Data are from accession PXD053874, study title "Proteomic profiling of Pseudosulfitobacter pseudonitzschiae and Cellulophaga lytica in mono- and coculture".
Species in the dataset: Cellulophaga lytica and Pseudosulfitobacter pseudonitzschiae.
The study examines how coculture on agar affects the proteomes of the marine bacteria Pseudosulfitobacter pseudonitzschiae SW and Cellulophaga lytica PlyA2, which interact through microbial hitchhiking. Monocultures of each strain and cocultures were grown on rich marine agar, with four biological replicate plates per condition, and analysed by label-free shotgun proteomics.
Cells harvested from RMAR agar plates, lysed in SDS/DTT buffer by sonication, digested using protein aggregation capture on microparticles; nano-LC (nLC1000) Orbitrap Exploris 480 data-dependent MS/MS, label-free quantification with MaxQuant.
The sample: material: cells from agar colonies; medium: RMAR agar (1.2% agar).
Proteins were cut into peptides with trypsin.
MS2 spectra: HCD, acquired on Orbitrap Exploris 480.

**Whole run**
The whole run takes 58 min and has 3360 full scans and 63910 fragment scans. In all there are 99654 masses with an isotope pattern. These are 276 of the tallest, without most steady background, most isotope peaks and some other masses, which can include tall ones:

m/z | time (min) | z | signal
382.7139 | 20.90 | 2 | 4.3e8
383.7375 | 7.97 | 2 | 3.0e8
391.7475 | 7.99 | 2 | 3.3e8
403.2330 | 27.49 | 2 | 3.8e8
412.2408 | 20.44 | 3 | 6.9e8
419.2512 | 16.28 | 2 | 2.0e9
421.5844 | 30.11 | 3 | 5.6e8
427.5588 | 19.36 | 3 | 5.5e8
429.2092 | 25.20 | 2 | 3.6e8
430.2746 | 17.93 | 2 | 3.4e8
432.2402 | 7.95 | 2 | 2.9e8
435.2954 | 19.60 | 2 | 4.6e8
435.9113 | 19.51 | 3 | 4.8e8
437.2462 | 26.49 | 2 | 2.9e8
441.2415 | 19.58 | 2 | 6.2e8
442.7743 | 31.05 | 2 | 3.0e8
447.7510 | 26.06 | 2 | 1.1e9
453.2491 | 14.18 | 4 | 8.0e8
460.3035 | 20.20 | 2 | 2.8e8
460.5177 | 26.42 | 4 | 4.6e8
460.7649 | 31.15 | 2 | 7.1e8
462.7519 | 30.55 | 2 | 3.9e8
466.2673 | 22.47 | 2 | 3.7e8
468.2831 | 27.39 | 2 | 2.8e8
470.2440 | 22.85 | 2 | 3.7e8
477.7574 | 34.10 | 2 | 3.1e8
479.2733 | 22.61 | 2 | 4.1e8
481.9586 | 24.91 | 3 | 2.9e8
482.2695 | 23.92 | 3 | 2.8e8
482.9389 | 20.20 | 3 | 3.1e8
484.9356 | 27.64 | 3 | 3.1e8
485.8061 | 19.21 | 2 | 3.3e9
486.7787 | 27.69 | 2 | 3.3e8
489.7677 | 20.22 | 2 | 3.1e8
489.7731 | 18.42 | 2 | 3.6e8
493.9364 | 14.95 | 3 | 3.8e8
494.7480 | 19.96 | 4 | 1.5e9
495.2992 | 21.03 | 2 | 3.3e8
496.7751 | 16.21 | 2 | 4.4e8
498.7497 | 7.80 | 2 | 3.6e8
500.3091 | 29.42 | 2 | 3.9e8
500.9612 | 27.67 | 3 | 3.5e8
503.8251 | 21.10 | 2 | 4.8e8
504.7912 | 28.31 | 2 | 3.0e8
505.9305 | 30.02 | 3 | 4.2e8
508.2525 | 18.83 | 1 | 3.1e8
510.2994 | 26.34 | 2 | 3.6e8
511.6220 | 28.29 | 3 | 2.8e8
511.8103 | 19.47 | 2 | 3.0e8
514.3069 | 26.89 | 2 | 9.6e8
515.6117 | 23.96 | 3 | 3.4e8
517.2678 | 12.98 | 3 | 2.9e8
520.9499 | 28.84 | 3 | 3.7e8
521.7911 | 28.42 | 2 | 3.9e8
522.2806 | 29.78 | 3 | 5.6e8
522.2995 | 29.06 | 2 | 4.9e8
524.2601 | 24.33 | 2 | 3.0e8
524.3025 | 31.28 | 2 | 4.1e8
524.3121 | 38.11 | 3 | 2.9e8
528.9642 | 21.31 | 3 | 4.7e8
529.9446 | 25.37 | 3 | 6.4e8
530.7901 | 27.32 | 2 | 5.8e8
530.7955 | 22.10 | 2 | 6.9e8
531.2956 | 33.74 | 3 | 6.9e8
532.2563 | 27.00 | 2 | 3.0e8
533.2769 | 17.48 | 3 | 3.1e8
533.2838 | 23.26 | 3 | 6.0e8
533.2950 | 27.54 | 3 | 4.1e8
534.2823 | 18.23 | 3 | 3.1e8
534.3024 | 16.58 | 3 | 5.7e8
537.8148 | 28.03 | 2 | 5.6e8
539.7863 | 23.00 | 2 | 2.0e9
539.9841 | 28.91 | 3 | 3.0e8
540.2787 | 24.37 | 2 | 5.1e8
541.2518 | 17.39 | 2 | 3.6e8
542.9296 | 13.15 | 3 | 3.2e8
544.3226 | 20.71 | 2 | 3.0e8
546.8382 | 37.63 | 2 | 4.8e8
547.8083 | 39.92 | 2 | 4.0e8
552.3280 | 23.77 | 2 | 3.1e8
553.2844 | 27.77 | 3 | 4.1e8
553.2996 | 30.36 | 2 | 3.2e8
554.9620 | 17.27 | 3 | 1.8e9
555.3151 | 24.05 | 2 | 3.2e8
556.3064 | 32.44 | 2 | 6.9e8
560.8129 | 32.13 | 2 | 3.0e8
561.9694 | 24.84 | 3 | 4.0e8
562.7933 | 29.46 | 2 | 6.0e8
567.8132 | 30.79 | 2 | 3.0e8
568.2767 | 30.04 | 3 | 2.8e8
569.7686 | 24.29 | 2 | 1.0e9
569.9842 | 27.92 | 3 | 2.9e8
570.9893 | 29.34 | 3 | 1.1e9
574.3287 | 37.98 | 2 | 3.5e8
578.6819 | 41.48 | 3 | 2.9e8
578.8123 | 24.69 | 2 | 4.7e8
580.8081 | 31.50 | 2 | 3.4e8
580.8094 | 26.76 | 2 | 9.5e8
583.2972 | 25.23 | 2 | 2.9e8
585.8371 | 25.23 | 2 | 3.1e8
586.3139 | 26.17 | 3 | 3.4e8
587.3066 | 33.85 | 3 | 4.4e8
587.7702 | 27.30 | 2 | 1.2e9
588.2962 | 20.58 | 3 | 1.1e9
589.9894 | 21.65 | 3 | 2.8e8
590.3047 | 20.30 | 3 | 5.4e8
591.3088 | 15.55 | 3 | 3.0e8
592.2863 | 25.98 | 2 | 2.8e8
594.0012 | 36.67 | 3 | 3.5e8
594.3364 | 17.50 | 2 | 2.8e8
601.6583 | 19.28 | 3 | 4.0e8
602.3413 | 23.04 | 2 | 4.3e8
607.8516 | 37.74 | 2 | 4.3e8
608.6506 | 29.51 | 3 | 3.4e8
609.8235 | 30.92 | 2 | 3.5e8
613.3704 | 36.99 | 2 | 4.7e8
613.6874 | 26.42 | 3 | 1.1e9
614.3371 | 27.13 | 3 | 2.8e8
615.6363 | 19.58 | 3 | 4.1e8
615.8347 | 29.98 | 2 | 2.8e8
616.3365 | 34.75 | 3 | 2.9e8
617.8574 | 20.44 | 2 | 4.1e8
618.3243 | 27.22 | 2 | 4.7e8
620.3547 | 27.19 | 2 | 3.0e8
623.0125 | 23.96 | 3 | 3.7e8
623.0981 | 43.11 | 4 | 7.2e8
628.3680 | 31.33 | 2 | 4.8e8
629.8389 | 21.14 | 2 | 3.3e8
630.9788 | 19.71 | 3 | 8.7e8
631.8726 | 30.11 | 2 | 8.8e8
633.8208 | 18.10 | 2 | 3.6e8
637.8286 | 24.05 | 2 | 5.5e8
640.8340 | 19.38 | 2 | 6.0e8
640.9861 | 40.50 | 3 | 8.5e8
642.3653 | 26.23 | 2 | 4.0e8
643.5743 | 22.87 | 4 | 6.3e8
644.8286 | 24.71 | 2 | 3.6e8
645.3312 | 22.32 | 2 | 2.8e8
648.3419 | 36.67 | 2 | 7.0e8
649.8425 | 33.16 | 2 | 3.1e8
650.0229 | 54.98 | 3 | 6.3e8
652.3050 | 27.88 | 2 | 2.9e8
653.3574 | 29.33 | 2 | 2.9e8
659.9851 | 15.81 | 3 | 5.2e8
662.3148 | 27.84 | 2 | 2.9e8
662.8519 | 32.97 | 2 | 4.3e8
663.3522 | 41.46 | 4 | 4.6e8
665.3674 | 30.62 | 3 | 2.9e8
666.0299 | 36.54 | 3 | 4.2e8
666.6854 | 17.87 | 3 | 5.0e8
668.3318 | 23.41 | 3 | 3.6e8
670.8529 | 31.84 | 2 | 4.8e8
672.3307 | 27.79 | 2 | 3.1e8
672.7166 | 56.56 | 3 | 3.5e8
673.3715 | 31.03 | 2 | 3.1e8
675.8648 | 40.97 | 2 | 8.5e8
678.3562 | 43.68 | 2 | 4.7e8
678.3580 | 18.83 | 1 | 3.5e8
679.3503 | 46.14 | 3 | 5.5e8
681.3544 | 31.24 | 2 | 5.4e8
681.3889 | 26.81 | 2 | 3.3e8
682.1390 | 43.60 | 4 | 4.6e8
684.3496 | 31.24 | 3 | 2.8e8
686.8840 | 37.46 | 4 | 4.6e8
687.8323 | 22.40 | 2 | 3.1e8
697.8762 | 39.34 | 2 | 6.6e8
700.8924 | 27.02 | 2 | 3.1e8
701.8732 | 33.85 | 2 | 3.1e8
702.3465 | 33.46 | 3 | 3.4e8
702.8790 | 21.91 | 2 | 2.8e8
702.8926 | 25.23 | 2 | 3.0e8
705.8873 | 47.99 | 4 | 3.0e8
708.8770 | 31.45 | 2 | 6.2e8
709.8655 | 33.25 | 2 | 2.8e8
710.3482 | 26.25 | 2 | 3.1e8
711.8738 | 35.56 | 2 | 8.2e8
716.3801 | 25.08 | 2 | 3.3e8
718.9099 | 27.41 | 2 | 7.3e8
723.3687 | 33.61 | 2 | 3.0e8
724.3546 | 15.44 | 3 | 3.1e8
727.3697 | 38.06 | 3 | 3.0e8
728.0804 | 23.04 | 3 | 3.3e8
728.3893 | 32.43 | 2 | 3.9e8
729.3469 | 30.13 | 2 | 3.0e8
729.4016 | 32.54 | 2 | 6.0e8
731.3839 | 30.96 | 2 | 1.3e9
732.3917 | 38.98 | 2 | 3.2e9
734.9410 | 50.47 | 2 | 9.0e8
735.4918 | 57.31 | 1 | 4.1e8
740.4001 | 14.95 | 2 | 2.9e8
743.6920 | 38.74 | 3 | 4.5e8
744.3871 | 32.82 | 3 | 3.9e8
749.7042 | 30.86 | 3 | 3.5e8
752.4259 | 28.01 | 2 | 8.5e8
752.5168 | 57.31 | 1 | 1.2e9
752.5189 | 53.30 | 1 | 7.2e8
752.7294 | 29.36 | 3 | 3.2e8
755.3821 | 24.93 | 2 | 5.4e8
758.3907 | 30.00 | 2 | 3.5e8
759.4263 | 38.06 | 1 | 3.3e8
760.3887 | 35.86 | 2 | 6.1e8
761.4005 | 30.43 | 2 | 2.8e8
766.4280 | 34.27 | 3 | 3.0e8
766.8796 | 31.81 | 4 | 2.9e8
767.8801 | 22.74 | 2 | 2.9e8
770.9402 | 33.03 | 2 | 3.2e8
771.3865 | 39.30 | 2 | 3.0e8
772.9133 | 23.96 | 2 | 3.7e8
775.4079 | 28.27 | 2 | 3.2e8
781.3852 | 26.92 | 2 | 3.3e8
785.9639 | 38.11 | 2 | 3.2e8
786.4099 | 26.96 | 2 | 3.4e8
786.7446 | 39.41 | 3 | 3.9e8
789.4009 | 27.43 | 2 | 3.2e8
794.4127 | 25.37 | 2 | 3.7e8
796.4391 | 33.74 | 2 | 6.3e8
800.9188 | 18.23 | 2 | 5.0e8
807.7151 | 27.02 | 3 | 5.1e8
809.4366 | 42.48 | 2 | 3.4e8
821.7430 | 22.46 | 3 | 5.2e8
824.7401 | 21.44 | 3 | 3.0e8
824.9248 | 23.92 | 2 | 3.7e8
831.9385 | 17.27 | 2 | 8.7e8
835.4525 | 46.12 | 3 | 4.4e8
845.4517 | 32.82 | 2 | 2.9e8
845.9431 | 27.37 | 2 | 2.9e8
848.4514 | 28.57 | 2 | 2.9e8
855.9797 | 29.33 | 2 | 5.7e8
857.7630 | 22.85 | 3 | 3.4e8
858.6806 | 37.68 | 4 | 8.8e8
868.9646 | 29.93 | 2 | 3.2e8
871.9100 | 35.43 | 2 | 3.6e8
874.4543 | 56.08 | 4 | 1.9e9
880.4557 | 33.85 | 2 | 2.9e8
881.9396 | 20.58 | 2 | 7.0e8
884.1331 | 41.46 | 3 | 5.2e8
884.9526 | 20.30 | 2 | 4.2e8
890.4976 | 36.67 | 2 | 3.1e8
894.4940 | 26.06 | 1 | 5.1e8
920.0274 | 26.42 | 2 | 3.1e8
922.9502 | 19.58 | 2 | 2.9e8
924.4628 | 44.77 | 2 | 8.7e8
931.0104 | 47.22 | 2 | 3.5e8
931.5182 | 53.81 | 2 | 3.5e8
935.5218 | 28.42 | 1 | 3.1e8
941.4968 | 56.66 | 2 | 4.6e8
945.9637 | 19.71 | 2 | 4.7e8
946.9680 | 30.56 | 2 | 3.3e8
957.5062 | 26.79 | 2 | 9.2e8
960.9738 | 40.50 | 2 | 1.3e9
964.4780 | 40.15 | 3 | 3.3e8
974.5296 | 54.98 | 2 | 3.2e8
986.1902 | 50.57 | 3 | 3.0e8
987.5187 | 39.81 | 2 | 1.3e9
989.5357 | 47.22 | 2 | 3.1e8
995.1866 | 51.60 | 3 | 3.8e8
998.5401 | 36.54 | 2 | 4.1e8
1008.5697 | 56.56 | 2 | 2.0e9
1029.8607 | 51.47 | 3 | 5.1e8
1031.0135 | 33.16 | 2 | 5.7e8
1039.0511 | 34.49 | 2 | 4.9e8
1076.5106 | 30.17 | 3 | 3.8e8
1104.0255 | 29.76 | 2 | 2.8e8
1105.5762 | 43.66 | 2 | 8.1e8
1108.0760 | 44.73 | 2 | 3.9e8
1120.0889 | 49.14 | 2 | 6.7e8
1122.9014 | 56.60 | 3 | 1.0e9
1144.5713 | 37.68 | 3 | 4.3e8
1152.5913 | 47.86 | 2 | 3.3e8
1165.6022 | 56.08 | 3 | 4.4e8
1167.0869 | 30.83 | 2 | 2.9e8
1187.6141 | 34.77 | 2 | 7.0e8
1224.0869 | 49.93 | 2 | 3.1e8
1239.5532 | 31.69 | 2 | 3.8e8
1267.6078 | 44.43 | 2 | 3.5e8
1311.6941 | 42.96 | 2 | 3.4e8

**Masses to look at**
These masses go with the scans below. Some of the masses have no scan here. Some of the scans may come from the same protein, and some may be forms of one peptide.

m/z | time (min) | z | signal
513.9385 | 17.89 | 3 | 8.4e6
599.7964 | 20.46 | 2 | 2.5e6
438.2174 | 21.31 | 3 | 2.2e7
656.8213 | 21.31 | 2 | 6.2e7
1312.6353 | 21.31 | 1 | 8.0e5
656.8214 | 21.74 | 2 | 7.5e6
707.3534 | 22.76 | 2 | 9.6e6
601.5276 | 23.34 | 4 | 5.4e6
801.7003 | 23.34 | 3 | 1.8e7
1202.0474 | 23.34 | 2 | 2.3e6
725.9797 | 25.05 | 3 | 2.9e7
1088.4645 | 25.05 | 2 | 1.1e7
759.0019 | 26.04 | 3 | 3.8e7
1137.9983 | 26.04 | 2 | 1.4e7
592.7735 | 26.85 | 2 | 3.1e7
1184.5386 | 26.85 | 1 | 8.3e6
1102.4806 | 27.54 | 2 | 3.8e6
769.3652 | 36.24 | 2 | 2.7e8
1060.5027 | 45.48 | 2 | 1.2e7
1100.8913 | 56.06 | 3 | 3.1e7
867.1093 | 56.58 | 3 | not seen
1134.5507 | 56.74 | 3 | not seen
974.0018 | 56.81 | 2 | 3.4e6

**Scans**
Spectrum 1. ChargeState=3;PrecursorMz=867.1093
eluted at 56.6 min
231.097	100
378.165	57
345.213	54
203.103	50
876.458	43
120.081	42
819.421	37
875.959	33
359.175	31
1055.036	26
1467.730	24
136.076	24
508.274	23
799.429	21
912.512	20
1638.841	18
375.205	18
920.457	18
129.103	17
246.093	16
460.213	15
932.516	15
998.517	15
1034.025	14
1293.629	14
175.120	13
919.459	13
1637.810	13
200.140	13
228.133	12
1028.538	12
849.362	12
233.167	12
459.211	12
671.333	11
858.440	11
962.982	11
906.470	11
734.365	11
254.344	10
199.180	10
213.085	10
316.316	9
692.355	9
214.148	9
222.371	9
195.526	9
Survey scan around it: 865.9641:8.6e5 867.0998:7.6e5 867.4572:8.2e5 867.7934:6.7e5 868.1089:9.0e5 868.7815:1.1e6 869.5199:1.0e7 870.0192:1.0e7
Matched peaks:
120.081 immonium F
129.103 y1-H2O
136.076 immonium Y
200.140 internal IN-CO
203.103 a2
213.085 b2-H2O
228.133 internal IN
231.097 b2
345.213 y3
359.175 internal INM
375.205 internal FIN
378.165 b3
508.274 y4
671.333 y5
734.365 y11++
799.429 y6
819.421 y13++
875.959 y14++
876.458 y14++ isotope
912.512 y7
932.516 y15++
1055.036 y17++
1467.730 y11
1637.810 y13
ID: TEFINMLLGLYDNYIKYYPTK
Confidence: 99%
Source protein: TPR domain protein (Celly_0800, F0RCF5)

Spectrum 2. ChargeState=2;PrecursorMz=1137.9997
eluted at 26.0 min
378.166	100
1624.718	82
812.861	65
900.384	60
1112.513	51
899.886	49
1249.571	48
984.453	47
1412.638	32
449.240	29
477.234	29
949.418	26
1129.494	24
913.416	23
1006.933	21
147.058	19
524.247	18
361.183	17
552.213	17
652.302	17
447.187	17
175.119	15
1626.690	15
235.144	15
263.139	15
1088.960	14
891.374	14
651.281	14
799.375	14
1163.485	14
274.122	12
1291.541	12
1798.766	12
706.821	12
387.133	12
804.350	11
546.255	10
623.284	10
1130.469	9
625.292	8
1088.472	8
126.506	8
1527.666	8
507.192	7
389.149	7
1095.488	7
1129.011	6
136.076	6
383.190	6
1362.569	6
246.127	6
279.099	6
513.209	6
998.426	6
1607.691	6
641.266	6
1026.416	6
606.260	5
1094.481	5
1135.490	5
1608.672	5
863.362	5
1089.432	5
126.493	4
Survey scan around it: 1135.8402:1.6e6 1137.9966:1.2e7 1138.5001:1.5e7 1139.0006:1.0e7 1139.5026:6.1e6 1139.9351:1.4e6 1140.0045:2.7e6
Matched peaks:
136.076 immonium Y
175.119 y1
235.144 a2
246.127 internal VC[+71.0371]-CO
263.139 b2
274.122 internal VC[+71.0371]
279.099 internal YD
361.183 y3
378.166 b3
387.133 internal C[+71.0371]PD
389.149 internal DVC[+71.0371]
449.240 a4
477.234 b4
513.209 internal PDYH
524.247 y4
552.213 internal YDVC[+71.0371]
623.284 a5
625.292 y10++
641.266 internal PDYHQ
651.281 b5
652.302 y5
706.821 y11++
799.375 y6
804.350 y13-NH3++
812.861 y13++
863.362 b7
891.374 y14-NH3++
899.886 y14++
900.384 y14++ isotope
913.416 y7
949.418 y15++
984.453 y8
998.426 y16-NH3++
1006.933 y16++
1026.416 b8
1088.472 y17++
1095.488 y9-NH3
1112.513 y9
1129.494 parent-NH3++
1135.490 a9
1163.485 b9
1249.571 y10
1291.541 b10
1362.569 b11
1412.638 y11
1527.666 y12
1607.691 y13-NH3
1624.718 y13
1798.766 y14
ID: VYDVC[+71.0371]PDYHQANFQYGER
Confidence: 90%
Source protein: TPR domain protein (Celly_0800, F0RCF5)

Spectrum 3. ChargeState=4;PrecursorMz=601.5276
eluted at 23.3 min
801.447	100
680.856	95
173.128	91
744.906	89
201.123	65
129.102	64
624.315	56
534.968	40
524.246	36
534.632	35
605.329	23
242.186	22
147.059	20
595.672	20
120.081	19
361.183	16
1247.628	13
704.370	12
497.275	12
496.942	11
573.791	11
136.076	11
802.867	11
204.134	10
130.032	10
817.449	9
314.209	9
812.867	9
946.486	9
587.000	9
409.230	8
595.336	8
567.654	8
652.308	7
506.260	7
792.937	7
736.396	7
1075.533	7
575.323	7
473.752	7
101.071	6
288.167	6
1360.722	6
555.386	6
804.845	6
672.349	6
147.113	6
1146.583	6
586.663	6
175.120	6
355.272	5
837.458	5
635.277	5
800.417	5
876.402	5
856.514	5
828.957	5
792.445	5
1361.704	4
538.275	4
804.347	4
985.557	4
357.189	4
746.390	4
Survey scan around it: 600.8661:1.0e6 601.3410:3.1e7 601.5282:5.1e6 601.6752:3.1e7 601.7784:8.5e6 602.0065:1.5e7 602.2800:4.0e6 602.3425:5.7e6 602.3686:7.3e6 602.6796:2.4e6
Compared with scan 2, this peptide measures about 128.10 Da heavier. The peaks in common include that scan's y1, y3, y4, y5 and y13++. Shifted by that mass: that scan's b3 to 506.260 (b4 here), b4 to 605.329 (b5 here).
Matched peaks:
101.071 immonium Q
120.081 immonium F
136.076 immonium Y
175.120 y1
361.183 y3
506.260 b4
524.246 y4
605.329 b5
635.277 y5-NH3
652.308 y5
802.867 b13++
804.347 y13-NH3++
804.845 y13-NH3++ isotope
812.867 y13++
876.402 b14++
ID: KVYDVC[+71.0371]PDYHQANFQYGER
Confidence: 90%
Source protein: TPR domain protein (Celly_0800, F0RCF5)
Further peaks fit a co-eluting peptide: TVIKITAEELERSQGK, charge 3, m/z 601.34; its peaks: y1 147.113, b2 201.123, y2 204.134, b3 314.209, b5 555.386, y6 704.370, b8 856.514, b9 985.557, y10 1146.583, y11 1247.628

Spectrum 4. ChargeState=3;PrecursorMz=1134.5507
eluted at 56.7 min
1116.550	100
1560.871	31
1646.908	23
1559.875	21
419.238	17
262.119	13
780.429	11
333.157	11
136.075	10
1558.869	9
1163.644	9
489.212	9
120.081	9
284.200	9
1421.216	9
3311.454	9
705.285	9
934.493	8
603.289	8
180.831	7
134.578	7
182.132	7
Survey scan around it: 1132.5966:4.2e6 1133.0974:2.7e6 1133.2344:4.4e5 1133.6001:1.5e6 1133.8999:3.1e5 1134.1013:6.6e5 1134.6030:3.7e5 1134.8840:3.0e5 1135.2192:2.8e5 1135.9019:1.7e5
Matched peaks: none made
ID: unknown

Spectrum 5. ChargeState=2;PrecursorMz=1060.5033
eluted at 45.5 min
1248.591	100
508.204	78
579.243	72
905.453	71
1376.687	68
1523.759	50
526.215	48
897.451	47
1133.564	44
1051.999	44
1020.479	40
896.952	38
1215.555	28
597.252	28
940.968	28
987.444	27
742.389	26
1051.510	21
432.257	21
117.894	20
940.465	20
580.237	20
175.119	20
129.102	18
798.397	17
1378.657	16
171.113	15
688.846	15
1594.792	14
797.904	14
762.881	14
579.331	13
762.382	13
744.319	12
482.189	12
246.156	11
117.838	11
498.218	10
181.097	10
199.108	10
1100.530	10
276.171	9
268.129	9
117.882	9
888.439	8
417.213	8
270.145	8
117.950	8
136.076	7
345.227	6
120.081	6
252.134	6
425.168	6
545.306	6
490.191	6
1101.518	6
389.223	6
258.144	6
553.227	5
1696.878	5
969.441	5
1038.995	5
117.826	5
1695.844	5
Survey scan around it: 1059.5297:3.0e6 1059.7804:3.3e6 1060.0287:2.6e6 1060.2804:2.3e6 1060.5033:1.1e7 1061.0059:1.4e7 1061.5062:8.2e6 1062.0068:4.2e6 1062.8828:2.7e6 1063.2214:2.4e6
Matched peaks: none made
ID: unassigned

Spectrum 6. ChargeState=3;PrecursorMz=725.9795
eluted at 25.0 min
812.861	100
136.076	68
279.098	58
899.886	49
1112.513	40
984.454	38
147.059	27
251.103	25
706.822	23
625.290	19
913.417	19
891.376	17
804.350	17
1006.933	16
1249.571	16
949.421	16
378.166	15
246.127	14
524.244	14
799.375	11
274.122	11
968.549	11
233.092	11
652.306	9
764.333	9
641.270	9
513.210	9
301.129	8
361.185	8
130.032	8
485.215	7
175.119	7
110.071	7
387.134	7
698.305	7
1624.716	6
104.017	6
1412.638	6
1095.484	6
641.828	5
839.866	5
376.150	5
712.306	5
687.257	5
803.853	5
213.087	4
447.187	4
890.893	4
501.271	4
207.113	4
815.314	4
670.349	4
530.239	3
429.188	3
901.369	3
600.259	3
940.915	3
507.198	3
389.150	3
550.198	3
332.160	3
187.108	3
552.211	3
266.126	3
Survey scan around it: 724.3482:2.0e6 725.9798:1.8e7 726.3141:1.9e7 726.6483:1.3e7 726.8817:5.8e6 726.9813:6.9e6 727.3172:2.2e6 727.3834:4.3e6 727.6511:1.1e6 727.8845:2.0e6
Against scan 2, this peptide measures about 99.07 Da lighter. Recurring here: that scan's y10++, y11, y11++, y13, y13++, y14++, y15++ and y16++. Moved by the same mass: scan 2's b3 to 279.098 (b2 here), b4 to 378.166 (b3 here), b5 to 552.211 (b4 here).
Matched peaks:
110.071 immonium H
136.076 immonium Y
175.119 y1
213.087 internal PD
246.127 internal VC[+71.0371]-CO
251.103 a2
266.126 internal HQ
274.122 internal VC[+71.0371]
279.098 b2
301.129 internal YH
361.185 y3
376.150 internal PDY
378.166 b3
387.134 internal C[+71.0371]PD
389.150 internal DVC[+71.0371]
429.188 internal YHQ
513.210 internal PDYH
524.244 y4
550.198 internal C[+71.0371]PDY
552.211 b4
600.259 y14+++
625.290 y10++
641.270 internal PDYHQ
652.306 y5
698.305 y11-NH3++
706.822 y11++
712.306 internal PDYHQA
764.333 y12++
799.375 y6
803.853 y13-H2O++
804.350 y13-NH3++
812.861 y13++
891.376 y14-NH3++
899.886 y14++
913.417 y7
940.915 y15-NH3++
949.421 y15++
984.454 y8
1006.933 y16++
1095.484 y9-NH3
1112.513 y9
1249.571 y10
1412.638 y11
1624.716 y13
ID: YDVC[+71.0371]PDYHQANFQYGER
Confidence: 90%
Source protein: TPR domain protein (Celly_0800, F0RCF5)

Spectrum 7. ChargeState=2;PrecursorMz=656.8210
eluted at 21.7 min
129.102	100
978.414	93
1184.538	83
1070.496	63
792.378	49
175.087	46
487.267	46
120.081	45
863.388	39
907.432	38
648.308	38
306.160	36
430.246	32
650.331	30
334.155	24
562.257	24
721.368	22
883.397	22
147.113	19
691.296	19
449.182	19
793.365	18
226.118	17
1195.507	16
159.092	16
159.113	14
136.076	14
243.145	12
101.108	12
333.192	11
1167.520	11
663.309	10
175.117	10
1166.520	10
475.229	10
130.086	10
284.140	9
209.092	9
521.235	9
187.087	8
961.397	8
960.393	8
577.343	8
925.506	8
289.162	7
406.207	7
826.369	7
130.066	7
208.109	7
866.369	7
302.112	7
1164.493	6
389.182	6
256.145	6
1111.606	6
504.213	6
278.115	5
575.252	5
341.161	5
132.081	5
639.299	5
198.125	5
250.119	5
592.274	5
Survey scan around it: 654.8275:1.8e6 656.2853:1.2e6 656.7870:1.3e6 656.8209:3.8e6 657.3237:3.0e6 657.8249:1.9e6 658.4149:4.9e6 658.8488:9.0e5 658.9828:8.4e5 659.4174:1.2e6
Matched peaks:
101.108 a1
129.102 y1-H2O
130.086 y1-NH3
136.076 immonium Y
147.113 y1
159.092 immonium W
226.118 b2-NH3
243.145 b2
250.119 internal NY-CO
256.145 internal PW-CO
278.115 internal NY
284.140 internal PW
333.192 y2
341.161 internal GPW
389.182 b3-NH3
406.207 b3
430.246 y3
487.267 y4
504.213 b4-NH3
521.235 b4
575.252 b5-NH3
592.274 b5
648.308 parent-NH3++
650.331 y5
663.309 b6
721.368 y6
826.369 b7
866.369 b8-NH3
883.397 b8
907.432 y8
1070.496 y9
1166.520 b10
1167.520 y10-NH3
1184.538 y10
ID: KNYDAAYGPWK
Confidence: 99%
Source protein: TPR domain protein (Celly_0800, F0RCF5)

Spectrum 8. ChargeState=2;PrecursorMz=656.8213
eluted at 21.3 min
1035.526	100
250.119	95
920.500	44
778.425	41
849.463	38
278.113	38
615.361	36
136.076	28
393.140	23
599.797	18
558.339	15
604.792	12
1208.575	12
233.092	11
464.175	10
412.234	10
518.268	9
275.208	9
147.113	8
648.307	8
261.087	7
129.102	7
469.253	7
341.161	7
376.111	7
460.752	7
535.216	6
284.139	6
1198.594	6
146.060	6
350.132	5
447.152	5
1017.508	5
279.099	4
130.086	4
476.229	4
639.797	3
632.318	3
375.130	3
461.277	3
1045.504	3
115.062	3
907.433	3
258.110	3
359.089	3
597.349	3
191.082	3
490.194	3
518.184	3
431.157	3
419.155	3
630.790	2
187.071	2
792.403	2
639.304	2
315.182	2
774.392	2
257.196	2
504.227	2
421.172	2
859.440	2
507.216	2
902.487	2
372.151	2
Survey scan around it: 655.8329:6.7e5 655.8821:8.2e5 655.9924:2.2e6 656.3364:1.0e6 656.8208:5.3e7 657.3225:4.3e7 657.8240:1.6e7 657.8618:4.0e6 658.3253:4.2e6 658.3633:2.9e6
Matched peaks:
129.102 y1-H2O
130.086 y1-NH3
136.076 immonium Y
147.113 y1
187.071 internal DA
250.119 a2
257.196 y2-H2O
258.110 internal DAA
261.087 b2-NH3
275.208 y2
278.113 b2
279.099 internal YD
284.139 internal PW
315.182 internal WK
341.161 internal GPW
350.132 internal YDA
375.130 b3-H2O
376.111 b3-NH3
393.140 b3
412.234 internal PWK
421.172 internal YDAA
447.152 b4-NH3
460.752 y8++
464.175 b4
469.253 internal GPWK
504.227 internal YGPW
507.216 a5
518.184 b5-NH3
518.268 y9++
535.216 b5
558.339 y4
599.797 y10++
615.361 y5
648.307 parent-NH3++
778.425 y6
849.463 y7
920.500 y8
1017.508 y9-H2O
1035.526 y9
1198.594 y10
ID: NYDAAYGPWKK
Confidence: 99%
Source protein: TPR domain protein (Celly_0800, F0RCF5)

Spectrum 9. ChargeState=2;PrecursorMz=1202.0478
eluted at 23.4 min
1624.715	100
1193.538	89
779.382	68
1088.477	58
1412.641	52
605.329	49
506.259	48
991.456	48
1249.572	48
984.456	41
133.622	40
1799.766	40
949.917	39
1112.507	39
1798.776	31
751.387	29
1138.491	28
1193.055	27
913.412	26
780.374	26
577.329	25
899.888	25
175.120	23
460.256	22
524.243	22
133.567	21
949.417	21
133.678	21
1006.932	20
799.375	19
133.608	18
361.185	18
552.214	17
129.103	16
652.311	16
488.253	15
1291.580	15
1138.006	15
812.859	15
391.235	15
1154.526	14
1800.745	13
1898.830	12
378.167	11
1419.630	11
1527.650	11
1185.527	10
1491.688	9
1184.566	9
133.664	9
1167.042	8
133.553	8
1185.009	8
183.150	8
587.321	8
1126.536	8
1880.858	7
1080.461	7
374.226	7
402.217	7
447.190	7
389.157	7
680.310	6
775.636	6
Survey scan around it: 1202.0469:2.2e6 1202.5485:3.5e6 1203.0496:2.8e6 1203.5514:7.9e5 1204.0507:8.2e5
Same neutral mass as scan 3, in a different charge state and at about the same time. The peaks in common include scan 3's b4, b5, y1, y3, y4, y5 and y13++.
Matched peaks:
175.120 y1
361.185 y3
378.167 internal VYD
391.235 b3
488.253 b4-H2O
506.259 b4
524.243 y4
552.214 internal YDVC[+71.0371]
587.321 b5-H2O
605.329 b5
652.311 y5
751.387 a6
779.382 b6
799.375 y6
812.859 y13++
899.888 y14++
913.412 y7
949.417 y15++
949.917 y15++ isotope
984.456 y8
991.456 b8
1006.932 y16++
1088.477 y17++
1112.507 y9
1138.006 y18++
1154.526 b9
1193.055 parent-H2O++
1193.538 parent-NH3++
1249.572 y10
1291.580 b10
1412.641 y11
1419.630 b11
1527.650 y12
1624.715 y13
1798.776 y14
1799.766 y14 isotope
ID: KVYDVC[+71.0371]PDYHQANFQYGER
Confidence: 90%
Source protein: TPR domain protein (Celly_0800, F0RCF5)

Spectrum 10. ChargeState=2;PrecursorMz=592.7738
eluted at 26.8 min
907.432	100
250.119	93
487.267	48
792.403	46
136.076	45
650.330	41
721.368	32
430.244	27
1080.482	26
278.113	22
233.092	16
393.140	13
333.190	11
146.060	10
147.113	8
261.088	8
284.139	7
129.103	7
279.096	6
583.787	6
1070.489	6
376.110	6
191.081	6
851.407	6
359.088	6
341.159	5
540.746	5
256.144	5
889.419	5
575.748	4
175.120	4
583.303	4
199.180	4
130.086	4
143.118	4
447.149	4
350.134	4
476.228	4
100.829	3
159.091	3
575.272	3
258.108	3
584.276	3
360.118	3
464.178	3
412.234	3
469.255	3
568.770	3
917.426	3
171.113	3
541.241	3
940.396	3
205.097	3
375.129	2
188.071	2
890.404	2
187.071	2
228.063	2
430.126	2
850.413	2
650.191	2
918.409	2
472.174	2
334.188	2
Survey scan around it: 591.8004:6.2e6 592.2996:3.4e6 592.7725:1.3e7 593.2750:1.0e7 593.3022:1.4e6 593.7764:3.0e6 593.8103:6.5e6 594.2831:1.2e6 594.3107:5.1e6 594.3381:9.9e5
Compared with scan 7, this peptide measures about 128.09 Da lighter. Shared peaks include scan 7's y1, y2, y3, y4, y5, y6, y8 and y9. Shifted by that mass: scan 7's b3 to 278.113 (b2 here), b4 to 393.140 (b3 here), b5 to 464.178 (b4 here).
Matched peaks:
129.103 y1-H2O
130.086 y1-NH3
136.076 immonium Y
147.113 y1
159.091 immonium W
187.071 internal DA
250.119 a2
256.144 internal PW-CO
258.108 internal DAA
261.088 b2-NH3
278.113 b2
279.096 internal YD
284.139 internal PW
333.190 y2
341.159 internal GPW
350.134 internal YDA
375.129 b3-H2O
376.110 b3-NH3
393.140 b3
412.234 y3-H2O
430.244 y3
447.149 b4-NH3
464.178 b4
469.255 y4-H2O
487.267 y4
650.330 y5
721.368 y6
792.403 y7
889.419 y8-H2O
890.404 y8-NH3
907.432 y8
1070.489 y9
ID: NYDAAYGPWK
Confidence: 99%
Source protein: TPR domain protein (Celly_0800, F0RCF5)

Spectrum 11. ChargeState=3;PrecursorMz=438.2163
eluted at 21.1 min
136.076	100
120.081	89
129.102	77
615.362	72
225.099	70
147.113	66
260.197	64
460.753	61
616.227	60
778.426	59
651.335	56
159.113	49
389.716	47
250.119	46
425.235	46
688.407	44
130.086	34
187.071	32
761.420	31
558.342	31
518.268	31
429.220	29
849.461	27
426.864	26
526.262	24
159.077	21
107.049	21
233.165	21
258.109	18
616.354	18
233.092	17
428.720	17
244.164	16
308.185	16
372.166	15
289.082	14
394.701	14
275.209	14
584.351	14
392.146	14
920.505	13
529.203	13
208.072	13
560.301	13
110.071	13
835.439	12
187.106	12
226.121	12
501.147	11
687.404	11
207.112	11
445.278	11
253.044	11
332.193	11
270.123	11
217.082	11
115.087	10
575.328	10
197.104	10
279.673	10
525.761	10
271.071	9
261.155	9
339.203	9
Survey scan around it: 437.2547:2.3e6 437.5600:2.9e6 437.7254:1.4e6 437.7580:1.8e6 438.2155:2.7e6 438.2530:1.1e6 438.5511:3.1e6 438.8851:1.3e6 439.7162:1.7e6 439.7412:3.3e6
Same neutral mass as scan 8, at another charge and at about the same time. The peaks in common include scan 8's y2, y4, y5, y6, y7, y8, y8++ and y9++.
Matched peaks:
129.102 y1-H2O
130.086 y1-NH3
136.076 immonium Y
147.113 y1
250.119 a2
258.109 internal DAA
275.209 y2
279.673 y4++
308.185 y5++
389.716 y6++
425.235 y7++
460.753 y8++
518.268 y9++
558.342 y4
615.362 y5
778.426 y6
849.461 y7
920.505 y8
ID: NYDAAYGPWKK
Confidence: 99%
Source protein: TPR domain protein (Celly_0800, F0RCF5)

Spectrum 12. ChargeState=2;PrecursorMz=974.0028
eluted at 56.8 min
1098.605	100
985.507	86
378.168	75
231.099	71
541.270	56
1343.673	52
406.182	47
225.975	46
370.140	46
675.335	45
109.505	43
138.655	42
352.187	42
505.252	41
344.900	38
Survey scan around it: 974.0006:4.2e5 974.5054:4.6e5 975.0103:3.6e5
Relative to scan 1, this peptide measures about 652.32 Da lighter. Shared peaks include that scan's b2 and b3. Moved by the same mass: scan 1's y13 to 985.507 (y8 here).
Matched peaks:
231.099 b2
378.168 b3
985.507 y8
1098.605 y9
ID: TEFINMLLGLYDNYIK
Confidence: 85%
Source protein: TPR domain protein (Celly_0800, F0RCF5)

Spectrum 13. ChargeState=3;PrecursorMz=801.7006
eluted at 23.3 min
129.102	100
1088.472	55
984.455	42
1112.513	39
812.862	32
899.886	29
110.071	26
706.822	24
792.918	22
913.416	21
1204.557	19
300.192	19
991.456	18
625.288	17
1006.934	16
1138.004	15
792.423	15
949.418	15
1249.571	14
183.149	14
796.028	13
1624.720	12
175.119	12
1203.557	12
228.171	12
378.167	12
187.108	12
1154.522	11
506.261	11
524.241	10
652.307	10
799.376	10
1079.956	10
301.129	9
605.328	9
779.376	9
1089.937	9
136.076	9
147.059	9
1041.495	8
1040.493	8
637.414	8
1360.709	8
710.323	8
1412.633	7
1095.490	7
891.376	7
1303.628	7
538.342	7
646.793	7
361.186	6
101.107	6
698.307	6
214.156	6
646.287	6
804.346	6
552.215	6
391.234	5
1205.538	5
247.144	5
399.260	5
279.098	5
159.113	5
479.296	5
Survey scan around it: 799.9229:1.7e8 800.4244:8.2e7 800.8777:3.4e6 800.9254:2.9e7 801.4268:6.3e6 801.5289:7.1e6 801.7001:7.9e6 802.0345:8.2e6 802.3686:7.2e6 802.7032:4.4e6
Same neutral mass as scan 9, at another charge and at about the same time. The peaks in common include scan 9's y11, y13, y13++, y14++, y15++, y16++, y17++ and y18++.
Matched peaks:
101.107 a1
110.071 immonium H
136.076 immonium Y
175.119 y1
228.171 b2
279.098 internal YD
301.129 internal YH
361.186 y3
378.167 internal VYD
391.234 b3
506.261 b4
524.241 y4
552.215 internal YDVC[+71.0371]
605.328 b5
625.288 y10++
646.287 b10++
646.793 b10++ isotope
652.307 y5
698.307 y11-NH3++
706.822 y11++
710.323 b11++
779.376 b6
796.028 parent-NH3+++
799.376 y6
804.346 y13-NH3++
812.862 y13++
891.376 y14-NH3++
899.886 y14++
913.416 y7
949.418 y15++
984.455 y8
991.456 b8
1006.934 y16++
1079.956 y17-NH3++
1088.472 y17++
1095.490 y9-NH3
1112.513 y9
1138.004 y18++
1154.522 b9
1249.571 y10
1412.633 y11
1624.720 y13
ID: KVYDVC[+71.0371]PDYHQANFQYGER
Confidence: 90%
Source protein: TPR domain protein (Celly_0800, F0RCF5)

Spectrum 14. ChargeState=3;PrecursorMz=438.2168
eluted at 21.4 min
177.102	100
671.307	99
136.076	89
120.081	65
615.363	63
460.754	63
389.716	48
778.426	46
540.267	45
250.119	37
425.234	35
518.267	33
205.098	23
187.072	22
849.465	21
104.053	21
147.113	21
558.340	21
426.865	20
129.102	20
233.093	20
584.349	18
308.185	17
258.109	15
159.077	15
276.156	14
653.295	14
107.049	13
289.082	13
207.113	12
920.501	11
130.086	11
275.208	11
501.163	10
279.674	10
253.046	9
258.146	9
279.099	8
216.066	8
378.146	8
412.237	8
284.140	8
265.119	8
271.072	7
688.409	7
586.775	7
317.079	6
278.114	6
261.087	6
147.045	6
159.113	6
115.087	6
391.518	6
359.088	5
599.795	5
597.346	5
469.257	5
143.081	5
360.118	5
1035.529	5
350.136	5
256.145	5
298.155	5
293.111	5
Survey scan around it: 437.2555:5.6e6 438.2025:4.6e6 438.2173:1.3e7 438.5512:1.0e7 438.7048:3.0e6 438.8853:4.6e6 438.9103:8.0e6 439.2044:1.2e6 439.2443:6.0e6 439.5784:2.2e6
Same neutral mass as scan 8, in a different charge state and at about the same time. The peaks in common include scan 8's y5, y6, y7, y8, y8++, y9, y9++ and y10++.
Matched peaks:
115.087 internal AA-CO
129.102 y1-H2O
130.086 y1-NH3
136.076 immonium Y
143.081 internal AA
147.113 y1
159.077 internal DA-CO
187.072 internal DA
250.119 a2
256.145 internal PW-CO
258.109 internal DAA
261.087 b2-NH3
275.208 y2
278.114 b2
279.099 internal YD
279.674 y4++
284.140 internal PW
308.185 y5++
350.136 internal YDA
389.716 y6++
412.237 internal PWK
425.234 y7++
460.754 y8++
469.257 internal GPWK
518.267 y9++
558.340 y4
599.795 y10++
615.363 y5
778.426 y6
849.465 y7
920.501 y8
1035.529 y9
ID: NYDAAYGPWKK
Confidence: 99%
Source protein: TPR domain protein (Celly_0800, F0RCF5)

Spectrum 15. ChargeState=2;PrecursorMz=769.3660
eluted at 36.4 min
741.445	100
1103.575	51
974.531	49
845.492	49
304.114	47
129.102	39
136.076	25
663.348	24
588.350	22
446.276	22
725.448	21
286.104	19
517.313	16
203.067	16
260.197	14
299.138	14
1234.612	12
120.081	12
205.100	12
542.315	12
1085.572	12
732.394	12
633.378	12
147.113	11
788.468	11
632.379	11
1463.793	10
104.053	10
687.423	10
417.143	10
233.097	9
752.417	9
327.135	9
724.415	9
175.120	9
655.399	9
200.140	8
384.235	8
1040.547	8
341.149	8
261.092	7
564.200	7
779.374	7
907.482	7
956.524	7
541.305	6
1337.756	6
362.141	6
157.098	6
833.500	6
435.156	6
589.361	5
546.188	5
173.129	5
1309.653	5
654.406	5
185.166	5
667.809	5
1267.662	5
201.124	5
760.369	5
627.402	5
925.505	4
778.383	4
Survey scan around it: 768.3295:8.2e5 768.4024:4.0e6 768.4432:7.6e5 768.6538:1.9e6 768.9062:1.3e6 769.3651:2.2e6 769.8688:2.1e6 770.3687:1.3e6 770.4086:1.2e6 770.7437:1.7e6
Matched peaks: none made
ID: unknown

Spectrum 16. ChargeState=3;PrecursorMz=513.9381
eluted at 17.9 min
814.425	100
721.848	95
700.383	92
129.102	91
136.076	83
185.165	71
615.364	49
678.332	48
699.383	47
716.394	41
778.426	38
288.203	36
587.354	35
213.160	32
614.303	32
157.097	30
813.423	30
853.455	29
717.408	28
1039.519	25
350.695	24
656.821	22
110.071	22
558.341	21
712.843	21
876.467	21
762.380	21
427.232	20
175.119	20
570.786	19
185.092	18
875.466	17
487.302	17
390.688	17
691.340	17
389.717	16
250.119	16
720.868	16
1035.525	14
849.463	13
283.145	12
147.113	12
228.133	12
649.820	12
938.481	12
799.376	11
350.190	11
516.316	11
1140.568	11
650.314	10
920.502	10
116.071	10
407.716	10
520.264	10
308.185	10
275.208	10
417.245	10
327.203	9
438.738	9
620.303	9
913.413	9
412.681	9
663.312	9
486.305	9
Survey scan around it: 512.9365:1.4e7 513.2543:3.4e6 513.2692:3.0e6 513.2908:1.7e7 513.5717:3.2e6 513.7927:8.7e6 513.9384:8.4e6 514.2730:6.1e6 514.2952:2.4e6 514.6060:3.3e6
Compared with scan 14, this peptide measures about 227.16 Da heavier. Shared peaks include that scan's y4, y5, y5++, y6, y6++, y7, y8 and y9.
Matched peaks:
129.102 y1-H2O
136.076 immonium Y
147.113 y1
275.208 y2
308.185 y5++
389.717 y6++
558.341 y4
615.364 y5
620.303 b5
656.821 y11++
691.340 b6
720.868 y12++
762.380 b7
778.426 y6
849.463 y7
920.502 y8
1035.525 y9
ID: VKNYDAAYGPWKK
Confidence: 99%
Source protein: TPR domain protein (Celly_0800, F0RCF5)

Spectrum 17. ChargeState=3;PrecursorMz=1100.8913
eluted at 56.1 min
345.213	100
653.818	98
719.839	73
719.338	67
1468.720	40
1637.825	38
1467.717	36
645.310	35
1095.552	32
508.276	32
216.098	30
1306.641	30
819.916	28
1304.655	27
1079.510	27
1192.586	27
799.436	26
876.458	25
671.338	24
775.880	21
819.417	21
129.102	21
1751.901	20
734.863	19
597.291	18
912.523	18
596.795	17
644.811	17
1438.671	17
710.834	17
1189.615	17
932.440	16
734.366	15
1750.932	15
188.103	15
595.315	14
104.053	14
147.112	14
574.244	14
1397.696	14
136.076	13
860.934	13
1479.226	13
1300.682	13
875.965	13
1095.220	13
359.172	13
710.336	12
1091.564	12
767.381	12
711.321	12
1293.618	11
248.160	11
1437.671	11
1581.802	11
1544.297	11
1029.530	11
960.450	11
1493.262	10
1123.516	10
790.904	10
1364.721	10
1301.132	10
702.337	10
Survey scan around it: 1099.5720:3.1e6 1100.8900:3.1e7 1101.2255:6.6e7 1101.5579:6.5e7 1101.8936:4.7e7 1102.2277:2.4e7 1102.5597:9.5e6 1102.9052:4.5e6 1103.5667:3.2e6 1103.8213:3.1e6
Compared with scan 1, the neutral mass is about 701.35 Da heavier. The peaks in common include scan 1's y5, y6, y7, y11, y11++, y13, y13++ and y14++. Moved by the same mass: that scan's b2 to 932.440 (b9 here), b3 to 1079.510 (b10 here).
Matched peaks:
104.053 immonium M
129.102 y1-H2O
136.076 immonium Y
147.112 y1
188.103 a2
216.098 b2
248.160 y2
345.213 y3
359.172 internal INM
508.276 y4
574.244 b6
595.315 y9++
596.795 b11++
597.291 b11++ isotope
644.811 b12-H2O++
645.310 b12-NH3++
653.818 b12++
671.338 y5
702.337 b7
710.336 b13-H2O++
710.834 b13-NH3++
719.338 b13++
719.839 b13++ isotope
734.366 y11++
734.863 y11++ isotope
775.880 b14++
790.904 y12++
799.436 y6
819.417 y13++
819.916 y13++ isotope
860.934 b16++
875.965 y14++
912.523 y7
932.440 b9
1079.510 b10
1095.220 parent-NH3+++
1095.552 parent-NH3+++ isotope
1189.615 y9
1192.586 b11
1304.655 y10
1306.641 b12
1437.671 b13
1438.671 b13 isotope
1467.717 y11
1468.720 y11 isotope
1637.825 y13
1750.932 y14
ID: NTSGAE[Methyl]KTEFINMLLGLYDNYIKYYPTK
Confidence: 70%
Lower-ranked matches: NTSGAEK[Methyl]TEFINMLLGLYDNYIKYYPTK 10%
Too few site-determining ions to place the modification firmly.
Source protein: TPR domain protein (Celly_0800, F0RCF5), if the peptide is right

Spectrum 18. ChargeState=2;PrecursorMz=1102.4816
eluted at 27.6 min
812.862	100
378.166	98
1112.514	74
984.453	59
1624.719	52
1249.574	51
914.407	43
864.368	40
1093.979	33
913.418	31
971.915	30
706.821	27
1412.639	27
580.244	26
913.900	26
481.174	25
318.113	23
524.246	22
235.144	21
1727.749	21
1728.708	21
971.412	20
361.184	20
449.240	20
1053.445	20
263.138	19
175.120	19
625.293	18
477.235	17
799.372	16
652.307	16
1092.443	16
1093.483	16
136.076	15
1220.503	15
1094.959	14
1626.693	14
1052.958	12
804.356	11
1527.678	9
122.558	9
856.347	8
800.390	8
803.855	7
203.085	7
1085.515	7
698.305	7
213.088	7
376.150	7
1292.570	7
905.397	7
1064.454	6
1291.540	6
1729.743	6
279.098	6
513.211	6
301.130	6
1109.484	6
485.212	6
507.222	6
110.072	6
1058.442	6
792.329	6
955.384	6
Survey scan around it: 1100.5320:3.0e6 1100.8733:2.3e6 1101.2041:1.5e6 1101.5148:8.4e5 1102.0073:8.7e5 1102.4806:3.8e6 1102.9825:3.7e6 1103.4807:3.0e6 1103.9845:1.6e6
Relative to scan 2, this peptide measures about 71.04 Da lighter. Shared peaks include that scan's y9, y10, y10++, y11, y11++, y12, y13 and y13++. Shifted by that mass: that scan's b5 to 580.244, b7 to 792.329, b8 to 955.384, b9 to 1092.443, b10 to 1220.503.
Matched peaks:
110.072 immonium H
136.076 immonium Y
175.120 y1
203.085 internal VC
213.088 internal PD
235.144 a2
263.138 b2
279.098 internal YD
301.130 internal YH
318.113 internal DVC
361.184 y3
376.150 internal PDY
378.166 b3
449.240 a4
477.235 b4
481.174 internal YDVC
507.222 y4-NH3
513.211 internal PDYH
524.246 y4
580.244 b5
625.293 y10++
652.307 y5
698.305 y11-NH3++
706.821 y11++
792.329 b7
799.372 y6
803.855 y13-H2O++
804.356 y13-NH3++
812.862 y13++
864.368 y14++
905.397 y15-NH3++
913.418 y7
913.900 y15++
914.407 y15++ isotope
955.384 b8
971.412 y16++
971.915 y16++ isotope
984.453 y8
1052.958 y17++
1064.454 a9
1092.443 b9
1093.483 parent-H2O++
1093.979 parent-NH3++
1112.514 y9
1220.503 b10
1249.574 y10
1291.540 b11
1412.639 y11
1527.678 y12
1624.719 y13
ID: VYDVCPDYHQANFQYGER
Confidence: 90%
Source protein: TPR domain protein (Celly_0800, F0RCF5)

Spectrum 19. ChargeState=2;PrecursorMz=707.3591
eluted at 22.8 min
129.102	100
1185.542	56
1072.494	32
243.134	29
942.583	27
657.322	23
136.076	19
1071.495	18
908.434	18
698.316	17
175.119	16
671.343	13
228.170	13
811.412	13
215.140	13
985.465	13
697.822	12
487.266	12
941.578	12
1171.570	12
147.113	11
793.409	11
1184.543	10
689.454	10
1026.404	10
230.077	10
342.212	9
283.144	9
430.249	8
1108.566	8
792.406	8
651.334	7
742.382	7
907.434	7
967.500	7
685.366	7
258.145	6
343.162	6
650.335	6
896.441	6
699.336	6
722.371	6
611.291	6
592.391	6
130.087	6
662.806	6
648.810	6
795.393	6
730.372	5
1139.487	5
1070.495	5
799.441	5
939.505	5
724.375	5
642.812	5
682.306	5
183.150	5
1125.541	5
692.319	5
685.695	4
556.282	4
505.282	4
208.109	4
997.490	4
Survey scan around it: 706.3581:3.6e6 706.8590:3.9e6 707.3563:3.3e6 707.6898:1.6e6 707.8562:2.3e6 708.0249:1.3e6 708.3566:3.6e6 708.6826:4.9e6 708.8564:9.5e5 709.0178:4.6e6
Matched peaks:
129.102 y1-H2O
130.087 y1-NH3
136.076 immonium Y
147.113 y1
228.170 b2
342.212 b3
430.249 y3
487.266 y4
505.282 b4
650.335 y5
651.334 y5 isotope
792.406 y7
793.409 y7 isotope
907.434 y8
908.434 y8 isotope
1070.495 y9
1071.495 y9 isotope
1072.494 y9 2nd isotope
1184.543 y10
1185.542 y10 isotope
ID: VKNYDAAYGPWK picked at isotope +2
Confidence: 99%
Source protein: TPR domain protein (Celly_0800, F0RCF5)

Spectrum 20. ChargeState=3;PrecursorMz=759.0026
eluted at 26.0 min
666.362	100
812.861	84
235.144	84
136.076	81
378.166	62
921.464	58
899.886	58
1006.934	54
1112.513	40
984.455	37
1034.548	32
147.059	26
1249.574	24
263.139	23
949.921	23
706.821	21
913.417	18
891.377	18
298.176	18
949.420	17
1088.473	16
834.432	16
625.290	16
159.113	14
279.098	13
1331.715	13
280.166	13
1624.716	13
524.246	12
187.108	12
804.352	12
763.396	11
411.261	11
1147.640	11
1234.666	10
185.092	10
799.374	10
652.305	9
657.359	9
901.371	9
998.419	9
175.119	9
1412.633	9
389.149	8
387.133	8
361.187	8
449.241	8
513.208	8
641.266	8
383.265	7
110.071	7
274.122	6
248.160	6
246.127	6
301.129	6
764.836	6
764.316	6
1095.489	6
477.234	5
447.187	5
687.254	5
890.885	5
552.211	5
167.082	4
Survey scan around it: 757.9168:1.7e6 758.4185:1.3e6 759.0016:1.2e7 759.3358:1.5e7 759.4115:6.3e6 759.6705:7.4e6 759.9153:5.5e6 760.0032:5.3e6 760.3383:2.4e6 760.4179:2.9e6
Same neutral mass as scan 2, in a different charge state and at about the same time. The peaks in common include that scan's y11, y11++, y13, y13++, y14++, y15++, y16++ and y17++.
Matched peaks:
110.071 immonium H
136.076 immonium Y
175.119 y1
235.144 a2
246.127 internal VC[+71.0371]-CO
263.139 b2
274.122 internal VC[+71.0371]
279.098 internal YD
301.129 internal YH
361.187 y3
378.166 b3
387.133 internal C[+71.0371]PD
389.149 internal DVC[+71.0371]
449.241 a4
477.234 b4
513.208 internal PDYH
524.246 y4
552.211 internal YDVC[+71.0371]
625.290 y10++
641.266 internal PDYHQ
652.305 y5
706.821 y11++
799.374 y6
804.352 y13-NH3++
812.861 y13++
890.885 y14-H2O++
891.377 y14-NH3++
899.886 y14++
913.417 y7
949.420 y15++
949.921 y15++ isotope
984.455 y8
998.419 y16-NH3++
1006.934 y16++
1088.473 y17++
1095.489 y9-NH3
1112.513 y9
1249.574 y10
1412.633 y11
1624.716 y13
ID: VYDVC[+71.0371]PDYHQANFQYGER
Confidence: 90%
Source protein: TPR domain protein (Celly_0800, F0RCF5)
Further peaks fit a co-eluting peptide: SVPSLLSANNSTVTK, charge 2, m/z 759.41; its peaks: b2 187.108, y2 248.160, y7 763.396, y8 834.432, y9 921.464, y10 1034.548, y11 1147.640, y12 1234.666, y13 1331.715

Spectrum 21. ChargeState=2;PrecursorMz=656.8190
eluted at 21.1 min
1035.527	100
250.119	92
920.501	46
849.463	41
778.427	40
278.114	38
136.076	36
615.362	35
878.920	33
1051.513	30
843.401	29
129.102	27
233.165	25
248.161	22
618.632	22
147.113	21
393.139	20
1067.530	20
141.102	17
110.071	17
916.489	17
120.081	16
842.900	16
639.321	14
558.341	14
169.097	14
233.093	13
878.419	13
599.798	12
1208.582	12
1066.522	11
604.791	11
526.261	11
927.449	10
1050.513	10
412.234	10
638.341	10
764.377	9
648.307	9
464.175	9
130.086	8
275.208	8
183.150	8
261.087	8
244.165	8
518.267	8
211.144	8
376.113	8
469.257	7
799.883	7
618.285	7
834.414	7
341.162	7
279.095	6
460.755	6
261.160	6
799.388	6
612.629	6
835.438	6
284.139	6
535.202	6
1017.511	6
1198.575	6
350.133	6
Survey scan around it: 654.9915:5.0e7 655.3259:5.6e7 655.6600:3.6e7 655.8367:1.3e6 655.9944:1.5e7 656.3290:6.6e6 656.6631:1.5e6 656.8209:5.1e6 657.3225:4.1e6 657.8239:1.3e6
Same neutral mass as scan 11, at another charge and at about the same time. The peaks in common include that scan's y2, y4, y5, y6, y7, y8, y8++ and y9++.
Matched peaks:
129.102 y1-H2O
130.086 y1-NH3
136.076 immonium Y
147.113 y1
250.119 a2
261.087 b2-NH3
275.208 y2
278.114 b2
284.139 internal PW
341.162 internal GPW
350.133 internal YDA
376.113 b3-NH3
393.139 b3
412.234 internal PWK
460.755 y8++
464.175 b4
469.257 internal GPWK
518.267 y9++
558.341 y4
599.798 y10++
615.362 y5
648.307 parent-NH3++
778.427 y6
849.463 y7
920.501 y8
1017.511 y9-H2O
1035.527 y9
ID: NYDAAYGPWKK
Confidence: 99%
Source protein: TPR domain protein (Celly_0800, F0RCF5)

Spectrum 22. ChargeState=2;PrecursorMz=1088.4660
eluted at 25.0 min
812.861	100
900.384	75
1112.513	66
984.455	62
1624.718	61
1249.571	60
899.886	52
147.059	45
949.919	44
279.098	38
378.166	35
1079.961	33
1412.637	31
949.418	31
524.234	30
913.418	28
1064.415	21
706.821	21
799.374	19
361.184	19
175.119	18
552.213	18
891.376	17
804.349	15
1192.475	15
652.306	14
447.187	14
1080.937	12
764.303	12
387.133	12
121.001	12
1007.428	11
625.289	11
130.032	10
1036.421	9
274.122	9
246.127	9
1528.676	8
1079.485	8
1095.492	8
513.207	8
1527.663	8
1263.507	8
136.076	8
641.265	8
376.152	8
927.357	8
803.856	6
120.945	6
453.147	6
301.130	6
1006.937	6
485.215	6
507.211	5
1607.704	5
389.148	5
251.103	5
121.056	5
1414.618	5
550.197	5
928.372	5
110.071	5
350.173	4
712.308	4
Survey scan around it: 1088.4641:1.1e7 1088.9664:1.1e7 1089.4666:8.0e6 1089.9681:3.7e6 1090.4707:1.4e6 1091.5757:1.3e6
The same neutral mass as scan 6, at another charge and at about the same time. Shared peaks include that scan's y10++, y11, y11++, y13, y13++, y14++, y15++ and y16++.
Matched peaks:
110.071 immonium H
136.076 immonium Y
175.119 y1
246.127 internal VC[+71.0371]-CO
251.103 a2
274.122 internal VC[+71.0371]
279.098 b2
301.130 internal YH
350.173 a3
361.184 y3
376.152 internal PDY
378.166 b3
387.133 internal C[+71.0371]PD
389.148 internal DVC[+71.0371]
513.207 internal PDYH
550.197 internal C[+71.0371]PDY
552.213 b4
625.289 y10++
641.265 internal PDYHQ
652.306 y5
706.821 y11++
712.308 internal PDYHQA
799.374 y6
803.856 y13-H2O++
804.349 y13-NH3++
812.861 y13++
891.376 y14-NH3++
899.886 y14++
900.384 y14++ isotope
913.418 y7
927.357 b7
928.372 b15-NH3++
949.418 y15++
949.919 y15++ isotope
984.455 y8
1006.937 y16++
1036.421 a8
1064.415 b8
1079.961 parent-NH3++
1095.492 y9-NH3
1112.513 y9
1192.475 b9
1249.571 y10
1263.507 b10
1412.637 y11
1527.663 y12
1528.676 y12 isotope
1624.718 y13
ID: YDVC[+71.0371]PDYHQANFQYGER
Confidence: 90%
Source protein: TPR domain protein (Celly_0800, F0RCF5)

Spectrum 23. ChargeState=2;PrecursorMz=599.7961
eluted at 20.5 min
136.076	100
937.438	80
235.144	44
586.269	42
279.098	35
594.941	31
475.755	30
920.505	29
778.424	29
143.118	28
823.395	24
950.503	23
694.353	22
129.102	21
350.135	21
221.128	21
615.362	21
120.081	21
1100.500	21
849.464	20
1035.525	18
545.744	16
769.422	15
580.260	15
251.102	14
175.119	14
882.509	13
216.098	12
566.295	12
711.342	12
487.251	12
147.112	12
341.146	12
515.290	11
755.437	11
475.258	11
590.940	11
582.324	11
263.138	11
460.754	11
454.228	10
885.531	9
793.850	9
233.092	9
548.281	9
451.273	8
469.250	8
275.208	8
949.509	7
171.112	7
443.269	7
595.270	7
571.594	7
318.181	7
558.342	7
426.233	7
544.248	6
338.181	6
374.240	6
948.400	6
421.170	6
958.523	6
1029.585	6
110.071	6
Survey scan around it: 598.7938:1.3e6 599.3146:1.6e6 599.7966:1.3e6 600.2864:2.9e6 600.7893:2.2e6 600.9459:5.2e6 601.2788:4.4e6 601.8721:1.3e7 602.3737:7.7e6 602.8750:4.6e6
Relative to scan 21, the neutral mass is about 114.05 Da lighter. The peaks in common include that scan's y2, y4, y5, y6, y7, y8, y8++ and y9. Moved by the same mass: scan 21's b3 to 279.098 (b2 here), b4 to 350.135 (b3 here).
Matched peaks:
129.102 y1-H2O
136.076 immonium Y
147.112 y1
251.102 a2
275.208 y2
279.098 b2
350.135 b3
421.170 b4
460.754 y8++
558.342 y4
615.362 y5
778.424 y6
849.464 y7
920.505 y8
1035.525 y9
ID: YDAAYGPWKK
Confidence: 90%
Source protein: TPR domain protein (Celly_0800, F0RCF5)

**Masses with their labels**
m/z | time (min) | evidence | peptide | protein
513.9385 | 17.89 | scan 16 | VKNYDAAYGPWKK | TPR domain protein (F0RCF5)
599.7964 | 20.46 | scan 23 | YDAAYGPWKK | TPR domain protein (F0RCF5)
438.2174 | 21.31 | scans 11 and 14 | NYDAAYGPWKK | TPR domain protein (F0RCF5)
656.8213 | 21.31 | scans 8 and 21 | NYDAAYGPWKK | TPR domain protein (F0RCF5)
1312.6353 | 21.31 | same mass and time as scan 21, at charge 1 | NYDAAYGPWKK | TPR domain protein (F0RCF5)
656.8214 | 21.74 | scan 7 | KNYDAAYGPWK | TPR domain protein (F0RCF5)
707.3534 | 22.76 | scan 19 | VKNYDAAYGPWK picked at isotope +2 | TPR domain protein (F0RCF5)
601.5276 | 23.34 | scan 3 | KVYDVC[+71.0371]PDYHQANFQYGER | TPR domain protein (F0RCF5)
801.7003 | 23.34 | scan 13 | KVYDVC[+71.0371]PDYHQANFQYGER | TPR domain protein (F0RCF5)
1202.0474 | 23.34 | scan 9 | KVYDVC[+71.0371]PDYHQANFQYGER | TPR domain protein (F0RCF5)
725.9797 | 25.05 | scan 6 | YDVC[+71.0371]PDYHQANFQYGER | TPR domain protein (F0RCF5)
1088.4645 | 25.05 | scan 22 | YDVC[+71.0371]PDYHQANFQYGER | TPR domain protein (F0RCF5)
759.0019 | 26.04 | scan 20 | VYDVC[+71.0371]PDYHQANFQYGER | TPR domain protein (F0RCF5)
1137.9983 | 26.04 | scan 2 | VYDVC[+71.0371]PDYHQANFQYGER | TPR domain protein (F0RCF5)
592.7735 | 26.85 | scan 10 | NYDAAYGPWK | TPR domain protein (F0RCF5)
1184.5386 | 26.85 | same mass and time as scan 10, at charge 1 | NYDAAYGPWK | TPR domain protein (F0RCF5)
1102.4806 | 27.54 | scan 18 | VYDVCPDYHQANFQYGER | TPR domain protein (F0RCF5)
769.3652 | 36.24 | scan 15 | no label | -
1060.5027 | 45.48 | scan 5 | no label | -
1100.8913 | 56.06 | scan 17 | NTSGAE[Methyl]KTEFINMLLGLYDNYIKYYPTK (uncertain) | TPR domain protein (F0RCF5), if the peptide is right
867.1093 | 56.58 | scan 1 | TEFINMLLGLYDNYIKYYPTK | TPR domain protein (F0RCF5)
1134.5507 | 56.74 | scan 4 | no label | -
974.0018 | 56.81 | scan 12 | TEFINMLLGLYDNYIK | TPR domain protein (F0RCF5)

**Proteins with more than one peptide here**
- Scans 1, 2, 3, 6, 7, 8, 9, 10, 11, 12, 13, 14, 16, 18, 19, 20, 21, 22 and 23: 11 peptides of TPR domain protein (Celly_0800, F0RCF5). These scans cover residues 47-77 and 92-112 of its 462 residues. Scan 17 may belong here too.